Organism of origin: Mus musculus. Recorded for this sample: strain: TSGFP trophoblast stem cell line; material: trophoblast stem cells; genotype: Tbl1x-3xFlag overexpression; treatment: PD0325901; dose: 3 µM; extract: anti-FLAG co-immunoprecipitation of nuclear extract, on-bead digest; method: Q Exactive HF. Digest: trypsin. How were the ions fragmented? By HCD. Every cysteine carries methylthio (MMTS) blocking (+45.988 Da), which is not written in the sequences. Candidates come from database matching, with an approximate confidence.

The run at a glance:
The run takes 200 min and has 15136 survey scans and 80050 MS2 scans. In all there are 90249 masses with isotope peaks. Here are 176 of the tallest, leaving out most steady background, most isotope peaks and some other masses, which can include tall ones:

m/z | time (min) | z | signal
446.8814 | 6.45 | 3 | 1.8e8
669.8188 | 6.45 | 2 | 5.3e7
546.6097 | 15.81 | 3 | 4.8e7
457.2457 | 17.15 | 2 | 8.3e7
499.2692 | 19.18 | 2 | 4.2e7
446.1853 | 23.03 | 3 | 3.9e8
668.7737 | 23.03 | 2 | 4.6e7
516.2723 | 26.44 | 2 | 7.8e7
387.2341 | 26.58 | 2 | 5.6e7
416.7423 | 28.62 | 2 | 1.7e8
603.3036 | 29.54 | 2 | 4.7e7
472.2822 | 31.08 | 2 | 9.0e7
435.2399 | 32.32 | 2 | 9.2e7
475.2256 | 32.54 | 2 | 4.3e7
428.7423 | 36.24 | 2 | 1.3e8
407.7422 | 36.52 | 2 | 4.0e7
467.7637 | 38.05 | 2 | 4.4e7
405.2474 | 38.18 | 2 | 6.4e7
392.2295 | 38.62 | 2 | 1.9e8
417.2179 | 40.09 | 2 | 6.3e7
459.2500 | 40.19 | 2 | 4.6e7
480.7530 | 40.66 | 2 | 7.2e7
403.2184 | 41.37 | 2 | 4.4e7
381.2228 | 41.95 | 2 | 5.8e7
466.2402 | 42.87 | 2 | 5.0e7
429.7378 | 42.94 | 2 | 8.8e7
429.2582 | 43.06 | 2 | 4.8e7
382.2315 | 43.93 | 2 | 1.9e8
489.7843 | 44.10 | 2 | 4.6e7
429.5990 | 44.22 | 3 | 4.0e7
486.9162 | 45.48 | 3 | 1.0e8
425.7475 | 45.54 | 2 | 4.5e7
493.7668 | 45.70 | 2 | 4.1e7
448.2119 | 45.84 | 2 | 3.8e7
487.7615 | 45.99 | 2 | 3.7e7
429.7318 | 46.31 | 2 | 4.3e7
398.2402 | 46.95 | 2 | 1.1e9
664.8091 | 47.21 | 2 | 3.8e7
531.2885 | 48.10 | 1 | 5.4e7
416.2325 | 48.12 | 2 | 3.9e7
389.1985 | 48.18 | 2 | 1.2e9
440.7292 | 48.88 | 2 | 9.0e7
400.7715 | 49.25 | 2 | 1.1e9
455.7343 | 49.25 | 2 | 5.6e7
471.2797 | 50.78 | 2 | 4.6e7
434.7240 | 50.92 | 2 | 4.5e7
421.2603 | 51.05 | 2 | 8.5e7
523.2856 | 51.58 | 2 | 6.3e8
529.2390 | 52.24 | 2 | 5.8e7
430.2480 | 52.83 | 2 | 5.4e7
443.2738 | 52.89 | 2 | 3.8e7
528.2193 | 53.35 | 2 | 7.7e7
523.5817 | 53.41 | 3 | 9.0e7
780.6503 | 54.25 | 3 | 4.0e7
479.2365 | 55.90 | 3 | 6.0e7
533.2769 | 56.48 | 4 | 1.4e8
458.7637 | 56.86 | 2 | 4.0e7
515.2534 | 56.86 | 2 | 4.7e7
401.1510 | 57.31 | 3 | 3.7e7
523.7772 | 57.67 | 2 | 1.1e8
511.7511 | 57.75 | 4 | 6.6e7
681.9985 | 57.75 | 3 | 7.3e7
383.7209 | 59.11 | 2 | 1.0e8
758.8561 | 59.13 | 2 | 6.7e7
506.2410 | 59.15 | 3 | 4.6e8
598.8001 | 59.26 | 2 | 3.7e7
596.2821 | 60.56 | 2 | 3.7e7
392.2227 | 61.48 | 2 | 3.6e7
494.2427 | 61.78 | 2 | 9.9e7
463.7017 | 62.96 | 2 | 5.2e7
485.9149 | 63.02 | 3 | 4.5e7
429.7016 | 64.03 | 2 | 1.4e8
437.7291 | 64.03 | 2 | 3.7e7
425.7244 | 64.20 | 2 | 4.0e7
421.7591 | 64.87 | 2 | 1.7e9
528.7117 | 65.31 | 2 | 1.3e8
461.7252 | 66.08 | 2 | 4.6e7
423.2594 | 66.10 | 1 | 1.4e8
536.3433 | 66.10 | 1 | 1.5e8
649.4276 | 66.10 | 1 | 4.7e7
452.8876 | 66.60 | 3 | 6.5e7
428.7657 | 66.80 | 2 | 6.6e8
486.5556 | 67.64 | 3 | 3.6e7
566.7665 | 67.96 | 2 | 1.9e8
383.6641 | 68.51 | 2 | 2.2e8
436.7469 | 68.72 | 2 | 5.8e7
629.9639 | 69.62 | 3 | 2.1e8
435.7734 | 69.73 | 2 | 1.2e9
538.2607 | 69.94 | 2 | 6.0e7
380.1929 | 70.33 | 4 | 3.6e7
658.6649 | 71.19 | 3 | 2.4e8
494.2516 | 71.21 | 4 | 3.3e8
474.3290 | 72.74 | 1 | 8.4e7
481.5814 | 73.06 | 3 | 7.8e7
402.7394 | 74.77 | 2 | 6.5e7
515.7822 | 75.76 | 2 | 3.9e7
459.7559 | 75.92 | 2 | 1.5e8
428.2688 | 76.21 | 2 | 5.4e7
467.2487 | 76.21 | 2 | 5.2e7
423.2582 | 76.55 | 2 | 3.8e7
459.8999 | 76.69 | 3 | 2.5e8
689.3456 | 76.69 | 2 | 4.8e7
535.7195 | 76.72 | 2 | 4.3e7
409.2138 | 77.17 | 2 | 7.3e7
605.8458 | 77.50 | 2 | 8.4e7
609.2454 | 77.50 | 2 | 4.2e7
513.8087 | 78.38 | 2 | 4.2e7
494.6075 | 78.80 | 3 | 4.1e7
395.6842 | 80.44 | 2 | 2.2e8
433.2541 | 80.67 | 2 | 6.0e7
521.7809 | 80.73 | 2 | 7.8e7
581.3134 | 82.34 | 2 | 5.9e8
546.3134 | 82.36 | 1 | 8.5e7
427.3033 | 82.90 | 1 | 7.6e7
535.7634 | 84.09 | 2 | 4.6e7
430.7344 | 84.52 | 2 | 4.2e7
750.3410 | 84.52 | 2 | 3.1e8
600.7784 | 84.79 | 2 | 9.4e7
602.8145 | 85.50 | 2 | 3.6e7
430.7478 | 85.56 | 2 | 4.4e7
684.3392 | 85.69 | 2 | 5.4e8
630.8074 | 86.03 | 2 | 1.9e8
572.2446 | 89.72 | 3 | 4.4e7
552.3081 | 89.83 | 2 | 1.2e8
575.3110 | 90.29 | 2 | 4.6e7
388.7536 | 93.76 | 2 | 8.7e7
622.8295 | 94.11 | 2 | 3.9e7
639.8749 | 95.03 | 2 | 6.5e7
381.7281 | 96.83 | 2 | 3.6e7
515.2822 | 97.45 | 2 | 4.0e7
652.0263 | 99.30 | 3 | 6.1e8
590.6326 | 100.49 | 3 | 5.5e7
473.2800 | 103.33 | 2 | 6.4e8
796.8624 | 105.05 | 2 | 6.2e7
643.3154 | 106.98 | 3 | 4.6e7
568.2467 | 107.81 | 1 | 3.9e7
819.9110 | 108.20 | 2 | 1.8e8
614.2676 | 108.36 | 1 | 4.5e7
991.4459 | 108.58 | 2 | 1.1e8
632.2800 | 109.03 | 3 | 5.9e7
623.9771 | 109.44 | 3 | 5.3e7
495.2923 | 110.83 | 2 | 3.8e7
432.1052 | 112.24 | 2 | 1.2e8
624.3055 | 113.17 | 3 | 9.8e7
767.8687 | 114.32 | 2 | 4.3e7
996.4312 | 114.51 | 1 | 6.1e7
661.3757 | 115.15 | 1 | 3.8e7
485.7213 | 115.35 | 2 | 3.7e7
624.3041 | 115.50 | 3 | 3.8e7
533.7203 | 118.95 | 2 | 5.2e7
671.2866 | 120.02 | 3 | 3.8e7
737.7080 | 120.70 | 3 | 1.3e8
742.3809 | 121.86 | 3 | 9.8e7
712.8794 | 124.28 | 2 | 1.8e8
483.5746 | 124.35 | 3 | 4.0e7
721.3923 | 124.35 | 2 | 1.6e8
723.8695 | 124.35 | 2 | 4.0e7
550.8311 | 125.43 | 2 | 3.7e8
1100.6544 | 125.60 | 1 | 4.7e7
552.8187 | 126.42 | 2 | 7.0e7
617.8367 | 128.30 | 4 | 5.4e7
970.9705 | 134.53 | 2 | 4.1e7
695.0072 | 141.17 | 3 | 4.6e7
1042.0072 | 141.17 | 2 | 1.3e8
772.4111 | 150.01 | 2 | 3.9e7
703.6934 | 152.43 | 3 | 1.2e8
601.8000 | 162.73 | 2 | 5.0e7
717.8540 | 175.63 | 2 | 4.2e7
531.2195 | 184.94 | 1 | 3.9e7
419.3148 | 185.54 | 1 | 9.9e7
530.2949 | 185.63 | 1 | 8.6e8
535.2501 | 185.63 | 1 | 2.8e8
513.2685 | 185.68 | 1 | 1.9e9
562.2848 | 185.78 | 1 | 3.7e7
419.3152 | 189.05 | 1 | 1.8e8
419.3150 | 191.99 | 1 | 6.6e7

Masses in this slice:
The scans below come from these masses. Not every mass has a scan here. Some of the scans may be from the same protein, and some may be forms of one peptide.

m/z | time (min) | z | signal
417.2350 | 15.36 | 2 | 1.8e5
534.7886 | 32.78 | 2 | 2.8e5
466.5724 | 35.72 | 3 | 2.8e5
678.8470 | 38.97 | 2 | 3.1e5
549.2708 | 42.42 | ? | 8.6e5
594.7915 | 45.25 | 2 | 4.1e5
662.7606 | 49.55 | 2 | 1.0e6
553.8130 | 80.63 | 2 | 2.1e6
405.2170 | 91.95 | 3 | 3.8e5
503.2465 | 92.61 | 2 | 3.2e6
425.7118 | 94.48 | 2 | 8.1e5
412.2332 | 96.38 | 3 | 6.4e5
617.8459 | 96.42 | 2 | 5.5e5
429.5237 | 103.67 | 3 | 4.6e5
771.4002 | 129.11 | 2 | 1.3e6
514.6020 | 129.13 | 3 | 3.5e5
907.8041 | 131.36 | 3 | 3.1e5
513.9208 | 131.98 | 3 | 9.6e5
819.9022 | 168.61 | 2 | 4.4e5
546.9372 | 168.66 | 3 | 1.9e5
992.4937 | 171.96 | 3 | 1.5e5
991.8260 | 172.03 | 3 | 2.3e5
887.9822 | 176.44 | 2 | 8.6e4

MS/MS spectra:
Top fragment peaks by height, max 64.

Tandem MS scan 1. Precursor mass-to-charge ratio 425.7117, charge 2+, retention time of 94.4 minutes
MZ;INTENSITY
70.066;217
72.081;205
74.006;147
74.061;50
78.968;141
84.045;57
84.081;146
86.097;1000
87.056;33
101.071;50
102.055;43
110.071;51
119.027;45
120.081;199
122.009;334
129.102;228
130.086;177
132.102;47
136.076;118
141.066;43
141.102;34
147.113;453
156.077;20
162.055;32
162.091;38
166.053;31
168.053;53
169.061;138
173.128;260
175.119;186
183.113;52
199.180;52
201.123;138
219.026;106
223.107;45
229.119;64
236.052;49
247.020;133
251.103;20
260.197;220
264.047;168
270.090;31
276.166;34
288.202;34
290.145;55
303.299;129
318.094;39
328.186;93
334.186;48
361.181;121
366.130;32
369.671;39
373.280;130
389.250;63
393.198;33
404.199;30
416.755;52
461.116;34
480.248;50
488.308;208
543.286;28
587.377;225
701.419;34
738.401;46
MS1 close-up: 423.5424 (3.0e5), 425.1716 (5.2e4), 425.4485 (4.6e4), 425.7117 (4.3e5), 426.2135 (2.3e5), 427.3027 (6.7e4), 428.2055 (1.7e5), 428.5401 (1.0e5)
Best hit: CNVDLLK
Conf.: confident
Other candidates: none close
Protein: CCR4-NOT transcription complex subunit 8 (Cnot8, Q9D8X5) (or a close relative)
Marked peaks:
72.08	Imm-V
84.08	Imm-K-NH3
86.10	Imm-L/I
87.06	Imm-N
122.01	a_1
129.10	y_1-H2O
130.09	y_1-NH3
147.11	y_1
201.12	int(DL-CO)
229.12	int(DL)
236.05	a_2
247.02	b_2-NH3
260.20	y_2
264.05	b_2
328.19	int(VDL)
373.28	y_3
461.12	b_4-NH3
488.31	y_4
587.38	y_5
701.42	y_6

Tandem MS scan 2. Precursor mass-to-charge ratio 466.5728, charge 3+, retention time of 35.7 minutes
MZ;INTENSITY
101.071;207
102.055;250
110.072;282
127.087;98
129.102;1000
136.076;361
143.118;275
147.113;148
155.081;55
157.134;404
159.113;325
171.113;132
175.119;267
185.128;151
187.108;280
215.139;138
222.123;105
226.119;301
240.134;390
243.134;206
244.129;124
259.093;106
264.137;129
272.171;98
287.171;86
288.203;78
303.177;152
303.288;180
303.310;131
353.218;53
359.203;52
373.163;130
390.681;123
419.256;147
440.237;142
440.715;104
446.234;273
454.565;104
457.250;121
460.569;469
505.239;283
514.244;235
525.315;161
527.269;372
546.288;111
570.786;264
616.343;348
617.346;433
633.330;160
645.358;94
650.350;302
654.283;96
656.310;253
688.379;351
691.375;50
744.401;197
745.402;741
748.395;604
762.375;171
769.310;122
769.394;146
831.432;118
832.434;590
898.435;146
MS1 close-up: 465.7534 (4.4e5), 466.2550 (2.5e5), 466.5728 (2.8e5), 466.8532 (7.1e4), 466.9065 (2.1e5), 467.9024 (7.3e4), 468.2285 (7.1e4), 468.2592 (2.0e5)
Best hit: EKIEELESHQR
Conf.: confident
Other candidates: none close
Protein: Centromere protein F (Cenpf, E9Q3P4)
Marked peaks:
101.07	Imm-Q
102.06	a_1
110.07	Imm-H
175.12	y_1
240.13	b_2-H2O
264.14	y_4++
303.18	y_2
353.22	b_3-H2O
440.24	y_3
440.72	y_7-H2O++
460.57	parent-H2O+++
505.24	y_8-H2O++
514.24	y_8++
527.27	y_4
570.79	y_9++
656.31	y_5
769.39	y_6
898.44	y_7

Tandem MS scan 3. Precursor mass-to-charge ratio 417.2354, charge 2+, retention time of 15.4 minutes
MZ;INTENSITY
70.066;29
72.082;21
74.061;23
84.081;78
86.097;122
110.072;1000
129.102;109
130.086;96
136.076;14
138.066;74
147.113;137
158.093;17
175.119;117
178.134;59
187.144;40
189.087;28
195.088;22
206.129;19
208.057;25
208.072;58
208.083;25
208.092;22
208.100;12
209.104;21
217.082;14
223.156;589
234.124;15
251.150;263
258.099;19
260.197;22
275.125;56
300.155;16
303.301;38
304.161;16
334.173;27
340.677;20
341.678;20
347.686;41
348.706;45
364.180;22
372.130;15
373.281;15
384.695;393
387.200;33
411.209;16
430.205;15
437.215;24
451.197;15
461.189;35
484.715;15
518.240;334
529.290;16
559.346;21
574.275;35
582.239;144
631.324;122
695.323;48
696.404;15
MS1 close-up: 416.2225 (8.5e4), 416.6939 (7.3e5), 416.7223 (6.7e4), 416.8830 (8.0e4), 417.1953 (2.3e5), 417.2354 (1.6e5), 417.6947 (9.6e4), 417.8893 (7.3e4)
Best hit: HHADLLK
Conf.: confident
Other candidates: none close
Protein: Centromere protein F (Cenpf, E9Q3P4)
Marked peaks:
84.08	Imm-K-NH3
86.10	Imm-L/I
110.07	Imm-H
129.10	y_1-H2O
130.09	y_1-NH3
147.11	y_1
260.20	y_2
275.13	b_2
300.16	int(ADL)
348.71	y_6++
373.28	y_3
437.22	int(HADL)
461.19	b_4
559.35	y_5
574.28	b_5
696.40	y_6

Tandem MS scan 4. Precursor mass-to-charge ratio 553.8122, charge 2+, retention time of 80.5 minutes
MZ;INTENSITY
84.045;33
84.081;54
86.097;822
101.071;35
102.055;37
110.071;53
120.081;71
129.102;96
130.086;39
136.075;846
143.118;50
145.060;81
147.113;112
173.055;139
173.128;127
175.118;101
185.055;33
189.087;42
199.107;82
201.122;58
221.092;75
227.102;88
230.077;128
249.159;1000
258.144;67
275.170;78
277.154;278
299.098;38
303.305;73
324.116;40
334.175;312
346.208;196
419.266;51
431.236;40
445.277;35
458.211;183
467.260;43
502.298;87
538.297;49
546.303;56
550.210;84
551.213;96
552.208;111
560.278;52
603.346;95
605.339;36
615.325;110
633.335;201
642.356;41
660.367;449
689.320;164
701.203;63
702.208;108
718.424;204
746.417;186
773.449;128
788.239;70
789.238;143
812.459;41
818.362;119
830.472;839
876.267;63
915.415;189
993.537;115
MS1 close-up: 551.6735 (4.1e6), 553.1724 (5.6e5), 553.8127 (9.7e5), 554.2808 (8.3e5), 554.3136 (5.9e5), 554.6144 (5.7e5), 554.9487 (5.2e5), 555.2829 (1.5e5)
Best hit: LYGLGTGVAQK
Conf.: confident
Other candidates: none close
Protein: CCR4-NOT transcription complex subunit 8 (Cnot8, Q9D8X5)
Marked peaks:
84.05	Imm-Q-NH3
84.08	Imm-K-NH3
86.10	Imm-L/I
101.07	Imm-Q
129.10	y_1-H2O
130.09	y_1-NH3
136.08	Imm-Y
147.11	y_1
221.09	int(YG)
249.16	a_2
258.14	y_2-NH3
275.17	y_2
277.15	b_2
334.18	b_3
346.21	y_3
445.28	y_4
502.30	y_5
603.35	y_6
642.36	y_7-H2O
660.37	y_7
773.45	y_8
812.46	y_9-H2O
830.47	y_9
993.54	y_10

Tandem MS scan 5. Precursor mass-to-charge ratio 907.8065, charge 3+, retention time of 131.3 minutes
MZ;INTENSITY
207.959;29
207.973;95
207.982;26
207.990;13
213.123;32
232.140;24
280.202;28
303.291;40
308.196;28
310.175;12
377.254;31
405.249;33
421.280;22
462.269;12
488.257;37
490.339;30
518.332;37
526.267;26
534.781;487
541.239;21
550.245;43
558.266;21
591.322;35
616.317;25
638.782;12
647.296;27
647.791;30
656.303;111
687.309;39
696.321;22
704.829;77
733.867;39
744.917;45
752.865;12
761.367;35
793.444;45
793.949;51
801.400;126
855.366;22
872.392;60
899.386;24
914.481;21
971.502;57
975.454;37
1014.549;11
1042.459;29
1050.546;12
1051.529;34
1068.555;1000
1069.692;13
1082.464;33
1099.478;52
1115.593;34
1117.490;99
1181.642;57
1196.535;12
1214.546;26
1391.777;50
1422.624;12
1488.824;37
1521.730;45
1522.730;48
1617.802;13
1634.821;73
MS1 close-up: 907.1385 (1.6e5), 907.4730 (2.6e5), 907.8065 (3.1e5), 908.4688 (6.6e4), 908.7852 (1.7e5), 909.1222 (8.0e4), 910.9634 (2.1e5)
Best hit: not identified

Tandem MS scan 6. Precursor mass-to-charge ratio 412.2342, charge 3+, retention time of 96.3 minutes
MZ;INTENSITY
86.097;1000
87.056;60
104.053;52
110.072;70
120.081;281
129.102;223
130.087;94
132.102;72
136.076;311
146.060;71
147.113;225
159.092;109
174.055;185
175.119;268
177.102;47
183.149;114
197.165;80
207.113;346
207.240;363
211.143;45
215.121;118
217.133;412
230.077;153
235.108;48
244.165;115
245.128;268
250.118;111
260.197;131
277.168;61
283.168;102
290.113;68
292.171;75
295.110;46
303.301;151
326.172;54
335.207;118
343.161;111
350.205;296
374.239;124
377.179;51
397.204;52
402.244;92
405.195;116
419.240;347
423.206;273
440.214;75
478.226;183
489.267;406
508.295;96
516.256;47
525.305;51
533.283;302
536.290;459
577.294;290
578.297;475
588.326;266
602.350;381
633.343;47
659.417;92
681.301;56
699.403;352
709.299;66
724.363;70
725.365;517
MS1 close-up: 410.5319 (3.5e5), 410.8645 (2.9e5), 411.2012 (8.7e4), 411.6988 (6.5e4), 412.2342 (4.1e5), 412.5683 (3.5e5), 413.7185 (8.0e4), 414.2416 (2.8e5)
Best hit: KYMLPLDNLK
Conf.: confident
Other candidates: none close
Protein: Dynamin-2 (Dnm2, P39054) (or a close relative)
Marked peaks:
86.10	Imm-L/I
87.06	Imm-N
104.05	Imm-M
129.10	y_1-H2O
130.09	y_1-NH3
136.08	Imm-Y
147.11	y_1
260.20	y_2
326.17	int(PLD)
343.16	int(LDN)
350.21	y_6++
374.24	y_3
405.20	b_3-H2O
423.21	b_3
440.21	int(PLDN)
489.27	y_4
508.30	a_4
536.29	b_4
602.35	y_5
633.34	b_5
699.40	y_6

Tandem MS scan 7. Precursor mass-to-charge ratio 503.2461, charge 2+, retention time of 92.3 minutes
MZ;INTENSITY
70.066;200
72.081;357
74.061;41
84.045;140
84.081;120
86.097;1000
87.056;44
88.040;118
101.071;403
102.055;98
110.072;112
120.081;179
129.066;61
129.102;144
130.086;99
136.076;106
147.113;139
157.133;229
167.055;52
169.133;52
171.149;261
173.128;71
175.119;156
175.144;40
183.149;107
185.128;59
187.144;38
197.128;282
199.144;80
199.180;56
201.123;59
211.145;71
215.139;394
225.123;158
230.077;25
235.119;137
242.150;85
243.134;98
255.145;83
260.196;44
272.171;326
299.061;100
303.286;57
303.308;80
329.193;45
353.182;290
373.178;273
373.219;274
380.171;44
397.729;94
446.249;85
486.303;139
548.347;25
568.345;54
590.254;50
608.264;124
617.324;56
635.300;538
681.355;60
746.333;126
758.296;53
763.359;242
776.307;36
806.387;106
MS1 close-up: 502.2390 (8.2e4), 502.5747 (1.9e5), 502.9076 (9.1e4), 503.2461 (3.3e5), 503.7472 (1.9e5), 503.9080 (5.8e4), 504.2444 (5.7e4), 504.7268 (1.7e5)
Best hit: ELQCLTPR
Conf.: confident
Other candidates: none close
Protein: FACT complex subunit SSRP1 (Ssrp1, Q08943)
Marked peaks:
70.07	Imm-P
74.06	Imm-T
84.05	Imm-E-H2O
86.10	Imm-L/I
101.07	Imm-Q
102.06	a_1
175.12	y_1
215.14	a_2
225.12	b_2-H2O
242.15	int(LQ)
243.13	b_2
255.15	y_2-NH3
272.17	y_2
353.18	b_3-H2O
373.18	y_6-H2O++
373.22	y_3
486.30	y_4
635.30	y_5
746.33	y_6-NH3
763.36	y_6

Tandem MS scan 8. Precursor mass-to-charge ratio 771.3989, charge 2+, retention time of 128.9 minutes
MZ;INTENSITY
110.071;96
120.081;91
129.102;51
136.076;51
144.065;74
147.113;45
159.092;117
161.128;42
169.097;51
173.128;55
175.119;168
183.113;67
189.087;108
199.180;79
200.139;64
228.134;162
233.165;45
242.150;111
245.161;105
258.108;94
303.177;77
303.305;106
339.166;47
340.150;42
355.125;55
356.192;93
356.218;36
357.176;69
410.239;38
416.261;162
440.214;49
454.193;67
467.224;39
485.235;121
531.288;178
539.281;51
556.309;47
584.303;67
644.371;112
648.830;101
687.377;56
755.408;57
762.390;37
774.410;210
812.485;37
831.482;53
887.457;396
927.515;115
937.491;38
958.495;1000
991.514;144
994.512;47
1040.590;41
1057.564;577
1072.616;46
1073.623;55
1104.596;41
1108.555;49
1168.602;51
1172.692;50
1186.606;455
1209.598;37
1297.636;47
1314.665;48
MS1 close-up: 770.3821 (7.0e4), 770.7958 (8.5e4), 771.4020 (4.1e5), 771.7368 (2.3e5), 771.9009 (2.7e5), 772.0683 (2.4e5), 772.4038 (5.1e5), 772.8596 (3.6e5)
Best hit: GGLQEVADQLDLQR
Conf.: confident
Other candidates: none close
Protein: CCR4-NOT transcription complex subunit 8 (Cnot8, Q9D8X5)
Marked peaks:
175.12	y_1
200.14	a_3
228.13	b_3
242.15	int(LQ)
258.11	int(QE)
303.18	y_2
339.17	b_4-NH3
356.19	b_4
357.18	int(QEV)
416.26	y_3
467.22	b_5-H2O
485.24	b_5
531.29	y_4
556.31	a_6
584.30	b_6
644.37	y_5
648.83	y_11-H2O++
755.41	y_6-NH3
762.39	parent-H2O++
887.46	y_7
958.50	y_8
1057.56	y_9
1168.60	y_10-H2O
1186.61	y_10
1297.64	y_11-NH3
1314.67	y_11

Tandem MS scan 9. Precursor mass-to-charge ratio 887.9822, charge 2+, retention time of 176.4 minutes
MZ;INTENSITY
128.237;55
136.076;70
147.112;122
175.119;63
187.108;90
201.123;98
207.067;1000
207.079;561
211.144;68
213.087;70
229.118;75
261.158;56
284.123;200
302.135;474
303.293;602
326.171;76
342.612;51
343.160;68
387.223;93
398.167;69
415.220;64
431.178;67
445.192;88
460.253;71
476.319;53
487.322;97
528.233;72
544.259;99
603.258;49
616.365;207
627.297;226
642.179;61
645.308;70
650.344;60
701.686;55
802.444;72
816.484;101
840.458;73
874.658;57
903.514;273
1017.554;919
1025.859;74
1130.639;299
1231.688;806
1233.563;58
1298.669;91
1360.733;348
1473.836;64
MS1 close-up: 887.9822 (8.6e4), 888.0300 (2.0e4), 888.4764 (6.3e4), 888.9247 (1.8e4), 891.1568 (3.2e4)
Best hit: VSDLETINSSIENLLK
Conf.: fairly confident
Other candidates: none close
Protein: Centromere protein F (Cenpf, E9Q3P4)
Marked peaks:
147.11	y_1
187.11	b_2
201.12	int(SI)
229.12	int(DL)
284.12	b_3-H2O
302.14	b_3
387.22	a_4
415.22	b_4
445.19	int(SDLE)
487.32	y_4
544.26	b_5
616.37	y_5
627.30	b_6-H2O
645.31	b_6
816.48	y_7
903.51	y_8
1017.55	y_9
1130.64	y_10
1231.69	y_11
1360.73	y_12

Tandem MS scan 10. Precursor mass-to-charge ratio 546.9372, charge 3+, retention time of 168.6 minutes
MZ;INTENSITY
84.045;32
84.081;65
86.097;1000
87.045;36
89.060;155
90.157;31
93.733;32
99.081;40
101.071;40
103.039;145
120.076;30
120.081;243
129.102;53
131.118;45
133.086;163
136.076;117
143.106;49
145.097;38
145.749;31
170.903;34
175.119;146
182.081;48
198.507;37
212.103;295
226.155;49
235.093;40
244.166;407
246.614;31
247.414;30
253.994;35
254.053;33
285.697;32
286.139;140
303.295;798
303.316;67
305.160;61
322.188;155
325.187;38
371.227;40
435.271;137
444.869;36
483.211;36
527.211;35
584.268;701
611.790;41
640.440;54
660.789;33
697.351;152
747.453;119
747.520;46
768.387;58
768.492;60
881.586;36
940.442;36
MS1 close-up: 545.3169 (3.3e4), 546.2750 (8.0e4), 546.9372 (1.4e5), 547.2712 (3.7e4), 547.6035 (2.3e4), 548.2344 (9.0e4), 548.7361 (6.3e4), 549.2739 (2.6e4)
Best hit: ADVIQATGDAICIFR
Conf.: confident
Other candidates: none close
Protein: FACT complex subunit SSRP1 (Ssrp1, Q08943)
Marked peaks:
84.05	Imm-Q-NH3
86.10	Imm-L/I
101.07	Imm-Q
120.08	Imm-F
175.12	y_1
286.14	b_3
305.16	y_2-NH3
322.19	y_2
435.27	y_3
584.27	y_4
611.79	y_11-H2O++
697.35	y_5
768.39	y_6
940.44	y_8

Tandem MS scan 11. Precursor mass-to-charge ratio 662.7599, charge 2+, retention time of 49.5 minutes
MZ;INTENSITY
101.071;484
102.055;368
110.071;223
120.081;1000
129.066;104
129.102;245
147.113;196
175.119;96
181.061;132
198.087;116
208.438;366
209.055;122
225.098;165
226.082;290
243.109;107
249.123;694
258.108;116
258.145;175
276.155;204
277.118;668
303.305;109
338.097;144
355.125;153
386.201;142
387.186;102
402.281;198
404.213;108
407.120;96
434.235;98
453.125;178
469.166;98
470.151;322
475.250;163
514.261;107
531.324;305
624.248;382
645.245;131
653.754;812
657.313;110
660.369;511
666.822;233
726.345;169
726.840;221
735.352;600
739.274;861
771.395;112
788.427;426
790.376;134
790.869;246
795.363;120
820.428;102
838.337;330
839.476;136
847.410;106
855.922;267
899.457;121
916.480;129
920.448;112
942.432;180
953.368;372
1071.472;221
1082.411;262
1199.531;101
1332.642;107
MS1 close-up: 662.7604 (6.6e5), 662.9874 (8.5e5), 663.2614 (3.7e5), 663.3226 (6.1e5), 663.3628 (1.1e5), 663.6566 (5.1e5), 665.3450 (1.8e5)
Best hit: QNEDVDCAQEK
Conf.: confident
Other candidates: none close
Protein: CCR4-NOT transcription complex subunit 8 (Cnot8, Q9D8X5)
Marked peaks:
101.07	a_1
102.06	Imm-E
129.10	y_1-H2O
147.11	y_1
225.10	b_2-H2O
226.08	b_2-NH3
243.11	b_2
258.15	y_2-H2O
276.16	y_2
355.13	b_3-NH3
386.20	y_3-H2O
387.19	y_3-NH3
404.21	y_3
469.17	b_4-H2O
470.15	b_4-NH3
475.25	y_4
624.25	y_5
653.75	parent-H2O++
739.27	y_6
838.34	y_7
953.37	y_8
1082.41	y_9
Probable co-eluting peptide: FELQHGTEEQQEEVRK [z=3] - b_2 277.12, y_3 402.28, y_4 531.32, y_5 660.37, y_6 788.43, y_7 916.48, b_8 942.43, b_9 1071.47, b_10 1199.53, y_11 1332.64

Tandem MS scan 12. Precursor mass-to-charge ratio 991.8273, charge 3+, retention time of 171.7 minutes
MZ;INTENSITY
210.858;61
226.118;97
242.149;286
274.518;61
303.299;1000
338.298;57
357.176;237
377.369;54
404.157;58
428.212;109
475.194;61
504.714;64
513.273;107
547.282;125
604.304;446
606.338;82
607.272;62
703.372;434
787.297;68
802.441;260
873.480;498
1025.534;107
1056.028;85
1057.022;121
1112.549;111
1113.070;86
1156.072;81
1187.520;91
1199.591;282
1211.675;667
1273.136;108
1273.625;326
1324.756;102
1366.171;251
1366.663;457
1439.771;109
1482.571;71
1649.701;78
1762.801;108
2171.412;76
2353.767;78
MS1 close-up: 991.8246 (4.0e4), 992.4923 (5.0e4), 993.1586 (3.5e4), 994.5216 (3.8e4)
Best hit: LQDAFSSIGQSCHLDLPQIAVVGGQSAGK via the M+1 peak
Conf.: confident
Other candidates: none close
Protein: Dynamin-2 (Dnm2, P39054)
Marked peaks:
226.12	int(PQ)
242.15	b_2
357.18	b_3
428.21	b_4
547.28	y_6
604.30	y_7
606.34	y_13++
703.37	y_8
802.44	y_9
873.48	y_10
1056.03	y_21++
1112.55	y_22++
1156.07	y_23++
1199.59	y_24++
1211.68	y_13
1273.14	y_25++
1324.76	y_14
1366.17	y_27++
1366.66	y_27++ iso1
1439.77	y_15

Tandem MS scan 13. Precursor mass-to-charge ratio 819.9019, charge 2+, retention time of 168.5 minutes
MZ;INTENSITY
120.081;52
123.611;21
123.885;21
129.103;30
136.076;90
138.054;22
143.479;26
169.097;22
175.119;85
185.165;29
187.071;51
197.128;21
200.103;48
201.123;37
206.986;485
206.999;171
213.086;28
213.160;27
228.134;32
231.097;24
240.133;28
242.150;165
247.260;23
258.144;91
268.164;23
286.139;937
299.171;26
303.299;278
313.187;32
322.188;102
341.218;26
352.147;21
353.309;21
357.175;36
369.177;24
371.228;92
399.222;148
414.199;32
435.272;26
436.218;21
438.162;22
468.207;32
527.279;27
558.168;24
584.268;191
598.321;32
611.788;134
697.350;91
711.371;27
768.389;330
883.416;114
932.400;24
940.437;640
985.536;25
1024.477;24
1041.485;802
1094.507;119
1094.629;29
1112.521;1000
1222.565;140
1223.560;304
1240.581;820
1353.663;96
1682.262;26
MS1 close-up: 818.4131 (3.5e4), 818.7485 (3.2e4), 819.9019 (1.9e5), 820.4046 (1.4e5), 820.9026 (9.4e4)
The same neutral mass as scan 10, in a different charge state and at about the same time. Recurring here: that scan's b_3, y_1, y_2, y_3, y_4, y_5, y_6 and y_8.
Best hit: ADVIQATGDAICIFR
Conf.: confident
Other candidates: none close
Protein: FACT complex subunit SSRP1 (Ssrp1, Q08943)
Marked peaks:
120.08	Imm-F
175.12	y_1
185.17	int(VI-CO)
187.07	b_2
200.10	int(QA)
213.16	int(VI)
242.15	int(IQ)
258.14	a_3
286.14	b_3
313.19	int(IQA)
322.19	y_2
341.22	int(VIQ)
357.18	int(GDAI)
371.23	a_4
399.22	b_4
435.27	y_3
527.28	b_5
584.27	y_4
598.32	b_6
611.79	y_11-H2O++
697.35	y_5
768.39	y_6
883.42	y_7
940.44	y_8
1041.49	y_9
1094.51	y_10-H2O
1112.52	y_10
1222.57	y_11-H2O
1223.56	y_11-NH3
1240.58	y_11
1353.66	y_12

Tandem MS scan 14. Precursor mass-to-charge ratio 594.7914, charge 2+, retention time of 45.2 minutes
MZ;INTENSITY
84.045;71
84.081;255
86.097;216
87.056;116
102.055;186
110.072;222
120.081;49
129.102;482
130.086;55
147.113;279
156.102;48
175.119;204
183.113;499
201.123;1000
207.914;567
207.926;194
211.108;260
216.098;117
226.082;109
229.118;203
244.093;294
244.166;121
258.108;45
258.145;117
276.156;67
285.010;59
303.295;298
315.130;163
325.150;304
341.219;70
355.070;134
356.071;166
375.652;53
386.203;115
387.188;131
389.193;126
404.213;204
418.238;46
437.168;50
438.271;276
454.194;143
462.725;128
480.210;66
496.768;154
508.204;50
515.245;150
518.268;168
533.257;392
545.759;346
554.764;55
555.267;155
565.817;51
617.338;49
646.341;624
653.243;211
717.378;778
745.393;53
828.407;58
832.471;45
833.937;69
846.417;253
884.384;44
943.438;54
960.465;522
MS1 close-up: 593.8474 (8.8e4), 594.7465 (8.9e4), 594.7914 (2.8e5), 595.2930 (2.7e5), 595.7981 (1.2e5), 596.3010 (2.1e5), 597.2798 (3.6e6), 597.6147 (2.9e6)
Best hit: EVNEALEQEK
Conf.: confident
Other candidates: none close
Protein: Centromere protein F (Cenpf, E9Q3P4)
Marked peaks:
84.05	Imm-E-H2O
84.08	Imm-K-NH3
86.10	Imm-L/I
87.06	Imm-N
102.06	a_1
129.10	y_1-H2O
130.09	y_1-NH3
147.11	y_1
201.12	a_2
211.11	b_2-H2O
216.10	int(NE-CO)
226.08	int(NE-H2O)
229.12	b_2
244.09	int(NE)
258.11	int(EQ)
258.15	y_2-H2O
276.16	y_2
315.13	int(NEA)
325.15	b_3-H2O
386.20	y_3-H2O
387.19	y_3-NH3
404.21	y_3
454.19	b_4-H2O
515.25	y_4-H2O
533.26	y_4
646.34	y_5
717.38	y_6
828.41	y_7-H2O
846.42	y_7
943.44	y_8-NH3
960.47	y_8

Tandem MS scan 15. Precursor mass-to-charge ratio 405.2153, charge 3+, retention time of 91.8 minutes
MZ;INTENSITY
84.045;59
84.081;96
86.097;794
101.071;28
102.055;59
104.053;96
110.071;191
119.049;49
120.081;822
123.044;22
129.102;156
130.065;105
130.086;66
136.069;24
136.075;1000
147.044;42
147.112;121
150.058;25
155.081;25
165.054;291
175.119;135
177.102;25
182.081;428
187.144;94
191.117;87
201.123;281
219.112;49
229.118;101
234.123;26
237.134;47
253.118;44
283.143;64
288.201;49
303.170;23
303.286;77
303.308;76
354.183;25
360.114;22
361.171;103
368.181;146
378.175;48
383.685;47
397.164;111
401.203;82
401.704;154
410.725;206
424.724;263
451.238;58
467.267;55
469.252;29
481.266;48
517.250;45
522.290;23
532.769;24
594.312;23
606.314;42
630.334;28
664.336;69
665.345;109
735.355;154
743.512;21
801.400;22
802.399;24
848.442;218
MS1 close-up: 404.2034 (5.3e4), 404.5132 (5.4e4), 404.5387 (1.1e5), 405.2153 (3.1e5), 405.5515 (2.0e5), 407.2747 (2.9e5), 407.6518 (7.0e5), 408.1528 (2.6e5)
Best hit: AFIHHELLAY
Conf.: confident
Other candidates: none close
Protein: Dynamin-2 (Dnm2, P39054)
Marked peaks:
84.05	Imm-E-H2O
86.10	Imm-L/I
102.06	Imm-E
110.07	Imm-H
120.08	Imm-F
136.08	Imm-Y
182.08	y_1
191.12	a_2
219.11	b_2
253.12	y_2
368.18	b_6++
424.72	b_7++
469.25	b_4
481.27	b_8++
517.25	int(IHHE)
606.31	b_5
735.36	b_6
848.44	b_7

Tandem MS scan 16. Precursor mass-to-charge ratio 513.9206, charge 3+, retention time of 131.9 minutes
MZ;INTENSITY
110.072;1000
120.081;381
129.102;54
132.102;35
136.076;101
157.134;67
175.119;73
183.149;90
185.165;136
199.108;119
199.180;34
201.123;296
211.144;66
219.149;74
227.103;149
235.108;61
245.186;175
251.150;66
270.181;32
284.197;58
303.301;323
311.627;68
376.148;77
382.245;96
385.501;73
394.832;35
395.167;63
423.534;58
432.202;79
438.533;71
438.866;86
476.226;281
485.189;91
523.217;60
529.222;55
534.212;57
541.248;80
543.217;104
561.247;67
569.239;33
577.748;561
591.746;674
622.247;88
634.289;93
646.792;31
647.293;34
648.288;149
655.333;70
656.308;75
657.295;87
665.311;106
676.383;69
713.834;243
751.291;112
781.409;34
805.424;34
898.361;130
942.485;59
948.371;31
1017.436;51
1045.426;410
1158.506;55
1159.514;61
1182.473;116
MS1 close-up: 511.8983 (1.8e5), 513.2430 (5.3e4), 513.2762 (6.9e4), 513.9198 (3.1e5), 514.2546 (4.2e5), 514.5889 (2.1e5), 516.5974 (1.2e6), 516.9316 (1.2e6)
Best hit: LPEEEHEFFHIL
Conf.: confident
Other candidates: none close
Protein: CCR4-NOT transcription complex subunit 8 (Cnot8, Q9D8X5)
Marked peaks:
110.07	Imm-H
120.08	Imm-F
132.10	y_1
183.15	a_2
211.14	b_2
245.19	y_2
382.25	y_3
432.20	int(FFH)
476.23	y_11+++
485.19	int(PEEE)
543.22	int(EHEF)
561.25	int(HEFF)
622.25	int(PEEEH)
648.29	b_10++
656.31	y_10-H2O++
665.31	y_10++
676.38	y_5
713.83	y_11++
751.29	int(PEEEHE)
805.42	y_6
942.49	y_7
1158.51	b_9
1159.51	b_9 iso1

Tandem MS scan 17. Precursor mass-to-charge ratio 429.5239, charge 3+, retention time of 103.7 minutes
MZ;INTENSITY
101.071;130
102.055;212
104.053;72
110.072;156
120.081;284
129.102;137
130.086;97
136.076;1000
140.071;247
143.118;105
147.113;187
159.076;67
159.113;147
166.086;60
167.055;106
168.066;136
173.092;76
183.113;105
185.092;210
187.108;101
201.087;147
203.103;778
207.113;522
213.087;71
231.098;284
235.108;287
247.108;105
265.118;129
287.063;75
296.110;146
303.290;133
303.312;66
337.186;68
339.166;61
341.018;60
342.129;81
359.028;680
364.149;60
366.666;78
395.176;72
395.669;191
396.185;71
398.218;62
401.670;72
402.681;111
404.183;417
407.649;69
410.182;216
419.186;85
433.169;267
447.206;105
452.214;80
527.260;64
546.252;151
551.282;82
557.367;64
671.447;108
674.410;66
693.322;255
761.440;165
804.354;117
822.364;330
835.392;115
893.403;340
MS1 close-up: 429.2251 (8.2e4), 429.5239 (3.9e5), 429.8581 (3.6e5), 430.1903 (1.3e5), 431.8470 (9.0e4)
Best hit: TEYAEFLHCK
Conf.: confident
Other candidates: none close
Protein: Dynamin-2 (Dnm2, P39054) (or a close relative)
Marked peaks:
102.06	Imm-E
110.07	Imm-H
120.08	Imm-F
129.10	y_1-H2O
130.09	y_1-NH3
136.08	Imm-Y
147.11	y_1
173.09	int(AE-CO)
201.09	int(AE)
203.10	a_2
207.11	int(YA-CO)
213.09	b_2-H2O
231.10	b_2
235.11	int(YA)
265.12	y_4-NH3++
287.06	int(HC)
296.11	y_2
364.15	int(EYA)
398.22	int(FLH)
402.68	y_6-H2O++
433.17	y_3
447.21	y_7++
527.26	int(EFLH)
546.25	y_4
693.32	y_5
804.35	y_6-H2O
822.36	y_6
893.40	y_7

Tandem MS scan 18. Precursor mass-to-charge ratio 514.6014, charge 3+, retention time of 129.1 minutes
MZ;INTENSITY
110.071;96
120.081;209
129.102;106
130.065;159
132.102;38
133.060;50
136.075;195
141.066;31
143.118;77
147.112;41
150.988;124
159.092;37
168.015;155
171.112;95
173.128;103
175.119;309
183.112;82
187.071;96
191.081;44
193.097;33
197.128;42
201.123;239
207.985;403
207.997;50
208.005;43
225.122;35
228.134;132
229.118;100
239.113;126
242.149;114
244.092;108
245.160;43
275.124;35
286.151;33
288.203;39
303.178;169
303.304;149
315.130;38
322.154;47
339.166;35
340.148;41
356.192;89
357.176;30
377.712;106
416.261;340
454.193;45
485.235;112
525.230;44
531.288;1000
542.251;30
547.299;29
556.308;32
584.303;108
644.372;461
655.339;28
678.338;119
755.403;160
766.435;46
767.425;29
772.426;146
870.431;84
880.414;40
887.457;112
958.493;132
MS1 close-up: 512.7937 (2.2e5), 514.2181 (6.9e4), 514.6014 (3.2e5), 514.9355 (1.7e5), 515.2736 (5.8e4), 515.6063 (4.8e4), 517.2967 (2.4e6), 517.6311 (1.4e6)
The same neutral mass as scan 8, in a different charge state and at about the same time. Recurring here: that scan's b_6, y_1, y_2, y_3, y_4, y_5, y_7 and y_8.
Best hit: GGLQEVADQLDLQR
Conf.: confident
Other candidates: none close
Protein: CCR4-NOT transcription complex subunit 8 (Cnot8, Q9D8X5)
Marked peaks:
143.12	int(GL-CO)
171.11	int(GL)
175.12	y_1
187.07	int(AD)
201.12	int(EV-CO)
228.13	b_3
229.12	int(EV)
242.15	int(LQ)
244.09	int(DQ)
286.15	y_2-NH3
303.18	y_2
315.13	int(ADQ)
339.17	b_4-NH3
356.19	b_4
357.18	int(QEV)
377.71	y_6-H2O++
416.26	y_3
485.24	b_5
531.29	y_4
556.31	a_6
584.30	b_6
644.37	y_5
655.34	b_7
755.40	y_6-NH3
772.43	y_6
870.43	y_7-NH3
880.41	b_9-H2O
887.46	y_7
958.49	y_8

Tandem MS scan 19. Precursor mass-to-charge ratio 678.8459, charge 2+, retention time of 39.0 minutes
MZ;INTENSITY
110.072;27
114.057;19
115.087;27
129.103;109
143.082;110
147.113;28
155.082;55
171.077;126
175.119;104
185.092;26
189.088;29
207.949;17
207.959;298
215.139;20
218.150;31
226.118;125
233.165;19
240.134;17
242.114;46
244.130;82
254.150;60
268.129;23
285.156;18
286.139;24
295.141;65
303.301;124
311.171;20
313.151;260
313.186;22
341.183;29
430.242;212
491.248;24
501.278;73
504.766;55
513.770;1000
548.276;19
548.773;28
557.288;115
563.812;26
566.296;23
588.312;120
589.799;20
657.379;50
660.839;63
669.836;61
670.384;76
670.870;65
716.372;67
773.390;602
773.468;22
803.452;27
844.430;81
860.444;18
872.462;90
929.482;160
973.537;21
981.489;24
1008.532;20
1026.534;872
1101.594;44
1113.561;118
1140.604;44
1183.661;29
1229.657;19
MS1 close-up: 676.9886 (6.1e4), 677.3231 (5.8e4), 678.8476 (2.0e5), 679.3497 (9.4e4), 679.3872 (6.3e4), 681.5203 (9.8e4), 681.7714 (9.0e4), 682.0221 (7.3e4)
Best hit: AATSPGVGQSAPGTR
Conf.: confident
Other candidates: none close
Protein: Protein Jade-1 (Jade1, Q6ZPI0)
Marked peaks:
115.09	a_2
143.08	b_2
155.08	int(PG)
171.08	int(TS-H2O)
175.12	y_1
185.09	int(SP)
189.09	int(TS)
226.12	b_3-H2O
242.11	int(SPG)
244.13	b_3
254.15	int(PGV)
268.13	int(TSP-H2O)
285.16	int(VGQ)
286.14	int(TSP)
311.17	int(PGVG)
313.15	b_4-H2O
341.18	int(SPGV)
430.24	y_4
501.28	y_5
504.77	y_11-H2O++
513.77	y_11++
548.28	y_12-H2O++
548.77	y_12-NH3++
557.29	y_12++
566.30	b_7-H2O
588.31	y_6
669.84	parent-H2O++
716.37	y_7
773.39	y_8
872.46	y_9
929.48	y_10
1008.53	y_11-H2O
1026.53	y_11
1113.56	y_12

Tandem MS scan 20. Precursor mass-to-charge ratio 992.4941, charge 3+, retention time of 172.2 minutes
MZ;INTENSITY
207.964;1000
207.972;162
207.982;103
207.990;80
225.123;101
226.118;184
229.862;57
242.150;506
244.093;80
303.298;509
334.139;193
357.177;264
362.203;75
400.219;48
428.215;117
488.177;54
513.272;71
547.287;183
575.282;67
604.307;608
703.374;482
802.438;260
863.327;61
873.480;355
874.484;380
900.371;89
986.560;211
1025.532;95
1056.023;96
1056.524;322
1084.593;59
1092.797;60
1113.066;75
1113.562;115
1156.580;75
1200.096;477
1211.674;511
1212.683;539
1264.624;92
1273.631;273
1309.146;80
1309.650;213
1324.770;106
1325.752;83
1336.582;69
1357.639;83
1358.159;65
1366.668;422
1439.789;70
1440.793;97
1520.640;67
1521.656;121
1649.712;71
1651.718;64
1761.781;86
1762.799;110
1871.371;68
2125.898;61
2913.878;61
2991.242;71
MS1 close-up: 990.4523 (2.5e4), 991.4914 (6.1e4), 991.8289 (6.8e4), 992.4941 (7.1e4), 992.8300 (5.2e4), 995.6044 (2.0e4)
Best hit: LQDAFSSIGQ[Deamidated]SCHLDLPQIAVVGGQSAGK via the M+2 peak
Conf.: fairly confident
Other candidates: none close
Protein: Dynamin-2 (Dnm2, P39054)
Marked peaks:
225.12	b_2-NH3
226.12	int(PQ)
242.15	b_2
244.09	int(QD)
334.14	int(DAF)
357.18	b_3
362.20	y_4
400.22	a_4
428.22	b_4
547.29	y_6
575.28	b_5
604.31	y_7
703.37	y_8
802.44	y_9
873.48	y_10
874.48	y_10 iso1
986.56	y_11
1056.52	y_21++
1113.07	y_22++
1113.56	y_22++ iso1
1156.58	y_23++
1200.10	y_24++
1211.67	y_13
1212.68	y_13 iso1
1264.62	y_25-H2O++
1273.63	y_25++
1309.15	y_26++
1309.65	y_26++ iso1
1324.77	y_14
1357.64	y_27-H2O++
1358.16	y_27-NH3++
1366.67	y_27++
1439.79	y_15
1440.79	y_15 iso1
1649.71	b_15
1762.80	b_16

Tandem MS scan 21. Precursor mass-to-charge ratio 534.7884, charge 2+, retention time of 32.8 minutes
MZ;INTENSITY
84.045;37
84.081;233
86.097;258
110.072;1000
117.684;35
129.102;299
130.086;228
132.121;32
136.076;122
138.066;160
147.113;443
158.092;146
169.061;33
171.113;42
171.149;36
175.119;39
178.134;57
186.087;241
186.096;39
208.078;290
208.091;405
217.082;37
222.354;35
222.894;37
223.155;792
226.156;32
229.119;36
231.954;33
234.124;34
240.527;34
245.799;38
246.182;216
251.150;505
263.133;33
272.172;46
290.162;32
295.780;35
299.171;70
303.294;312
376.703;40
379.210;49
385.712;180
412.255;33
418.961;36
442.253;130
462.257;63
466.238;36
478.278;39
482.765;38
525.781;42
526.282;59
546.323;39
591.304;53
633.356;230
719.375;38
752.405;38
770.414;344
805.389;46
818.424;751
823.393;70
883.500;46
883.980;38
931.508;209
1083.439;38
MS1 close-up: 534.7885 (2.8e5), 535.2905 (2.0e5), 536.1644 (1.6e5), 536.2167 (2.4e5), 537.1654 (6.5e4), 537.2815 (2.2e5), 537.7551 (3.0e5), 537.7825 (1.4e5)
Best hit: HIGAVESEVK
Conf.: confident
Other candidates: none close
Protein: Centromere protein F (Cenpf, E9Q3P4)
Marked peaks:
84.05	Imm-E-H2O
84.08	Imm-K-NH3
86.10	Imm-L/I
110.07	Imm-H
129.10	y_1-H2O
130.09	y_1-NH3
147.11	y_1
171.11	int(IG)
217.08	int(ES)
223.16	a_2
229.12	int(VE)
246.18	y_2
251.15	b_2
290.16	b_3-H2O
379.21	b_4
462.26	y_4
478.28	b_5
525.78	parent-H2O++
591.30	y_5
805.39	b_8-H2O
818.42	y_8
823.39	b_8
931.51	y_9

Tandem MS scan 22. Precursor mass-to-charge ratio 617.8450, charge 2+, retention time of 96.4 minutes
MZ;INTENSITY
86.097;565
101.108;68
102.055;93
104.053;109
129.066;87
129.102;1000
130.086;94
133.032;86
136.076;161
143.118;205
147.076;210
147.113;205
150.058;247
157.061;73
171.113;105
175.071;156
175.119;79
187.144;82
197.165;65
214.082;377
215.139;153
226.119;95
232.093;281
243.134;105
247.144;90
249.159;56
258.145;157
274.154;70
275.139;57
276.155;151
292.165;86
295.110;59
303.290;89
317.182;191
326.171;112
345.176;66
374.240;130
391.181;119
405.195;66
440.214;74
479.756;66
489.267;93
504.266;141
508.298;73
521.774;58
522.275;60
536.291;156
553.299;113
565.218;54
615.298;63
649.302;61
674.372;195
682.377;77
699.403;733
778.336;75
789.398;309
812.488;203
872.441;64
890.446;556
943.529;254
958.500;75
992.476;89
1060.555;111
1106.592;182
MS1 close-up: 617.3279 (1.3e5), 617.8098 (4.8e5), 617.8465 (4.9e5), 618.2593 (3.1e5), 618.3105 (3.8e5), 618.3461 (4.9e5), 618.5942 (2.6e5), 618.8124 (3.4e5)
The same neutral mass as scan 6, at another charge and at about the same time. Shared peaks include scan 6's b_4, y_1, y_3, y_4 and y_6.
Best hit: KYMLPLDNLK
Conf.: confident
Other candidates: none close
Protein: Dynamin-2 (Dnm2, P39054) (or a close relative)
Marked peaks:
86.10	Imm-L/I
101.11	a_1
104.05	Imm-M
129.10	y_1-H2O
130.09	y_1-NH3
136.08	Imm-Y
147.11	y_1
274.15	b_2-H2O
275.14	b_2-NH3
292.17	b_2
326.17	int(PLD)
374.24	y_3
405.20	b_3-H2O
440.21	int(PLDN)
489.27	y_4
508.30	a_4
536.29	b_4
553.30	int(PLDNL)
682.38	y_6-NH3
699.40	y_6
812.49	y_7
943.53	y_8
1106.59	y_9

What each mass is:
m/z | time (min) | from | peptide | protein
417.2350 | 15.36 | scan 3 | HHADLLK | Cenpf
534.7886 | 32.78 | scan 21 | HIGAVESEVK | Cenpf
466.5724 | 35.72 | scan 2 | EKIEELESHQR | Cenpf
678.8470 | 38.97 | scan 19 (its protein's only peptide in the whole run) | AATSPGVGQSAPGTR | Jade1 (rests on one peptide)
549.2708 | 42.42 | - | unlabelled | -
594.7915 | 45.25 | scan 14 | EVNEALEQEK | Cenpf
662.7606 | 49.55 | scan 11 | QNEDVDCAQEK | Cnot8
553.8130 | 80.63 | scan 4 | LYGLGTGVAQK | Cnot8
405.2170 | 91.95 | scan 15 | AFIHHELLAY | Dnm2
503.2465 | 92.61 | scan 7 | ELQCLTPR | Ssrp1
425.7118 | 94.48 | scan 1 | CNVDLLK | Cnot8 (or a close relative)
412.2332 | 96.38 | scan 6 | KYMLPLDNLK | Dnm2 (or a close relative)
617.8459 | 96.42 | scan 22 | KYMLPLDNLK | Dnm2 (or a close relative)
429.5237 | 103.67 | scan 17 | TEYAEFLHCK | Dnm2 (or a close relative)
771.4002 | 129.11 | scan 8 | GGLQEVADQLDLQR | Cnot8
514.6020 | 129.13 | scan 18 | GGLQEVADQLDLQR | Cnot8
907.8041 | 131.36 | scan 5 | unlabelled | -
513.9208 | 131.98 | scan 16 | LPEEEHEFFHIL | Cnot8
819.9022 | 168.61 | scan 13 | ADVIQATGDAICIFR | Ssrp1
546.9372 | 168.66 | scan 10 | ADVIQATGDAICIFR | Ssrp1
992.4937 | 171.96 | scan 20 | LQDAFSSIGQ[Deamidated]SCHLDLPQIAVVGGQSAGK via the M+2 peak | Dnm2
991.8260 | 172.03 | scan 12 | LQDAFSSIGQSCHLDLPQIAVVGGQSAGK via the M+1 peak | Dnm2
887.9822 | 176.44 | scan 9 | VSDLETINSSIENLLK | Cenpf

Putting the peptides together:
- Scans 1, 4, 8, 11, 16 and 18: 5 peptides of CCR4-NOT transcription complex subunit 8 (Cnot8, Q9D8X5). These scans cover residues 67-73, 174-185, 207-220 and 259-280 of its 292 residues. 1 of the peptides could also come from a close relative.
- Scans 2, 3, 9, 14 and 21: 5 peptides of Centromere protein F (Cenpf, E9Q3P4). These scans cover residues 987-996, 1986-1996, 2001-2010, 2329-2335 and 2405-2420 of its 2997 residues.
- Scans 6, 12, 15, 17, 20 and 22: 4 peptides of Dynamin-2 (Dnm2, P39054). These scans cover residues 16-44, 78-87, 562-571 and 689-698 of its 870 residues. 2 of the peptides could also come from a close relative.
- Scans 7, 10 and 13: 2 peptides of FACT complex subunit SSRP1 (Ssrp1, Q08943). These scans cover residues 189-211 of its 708 residues.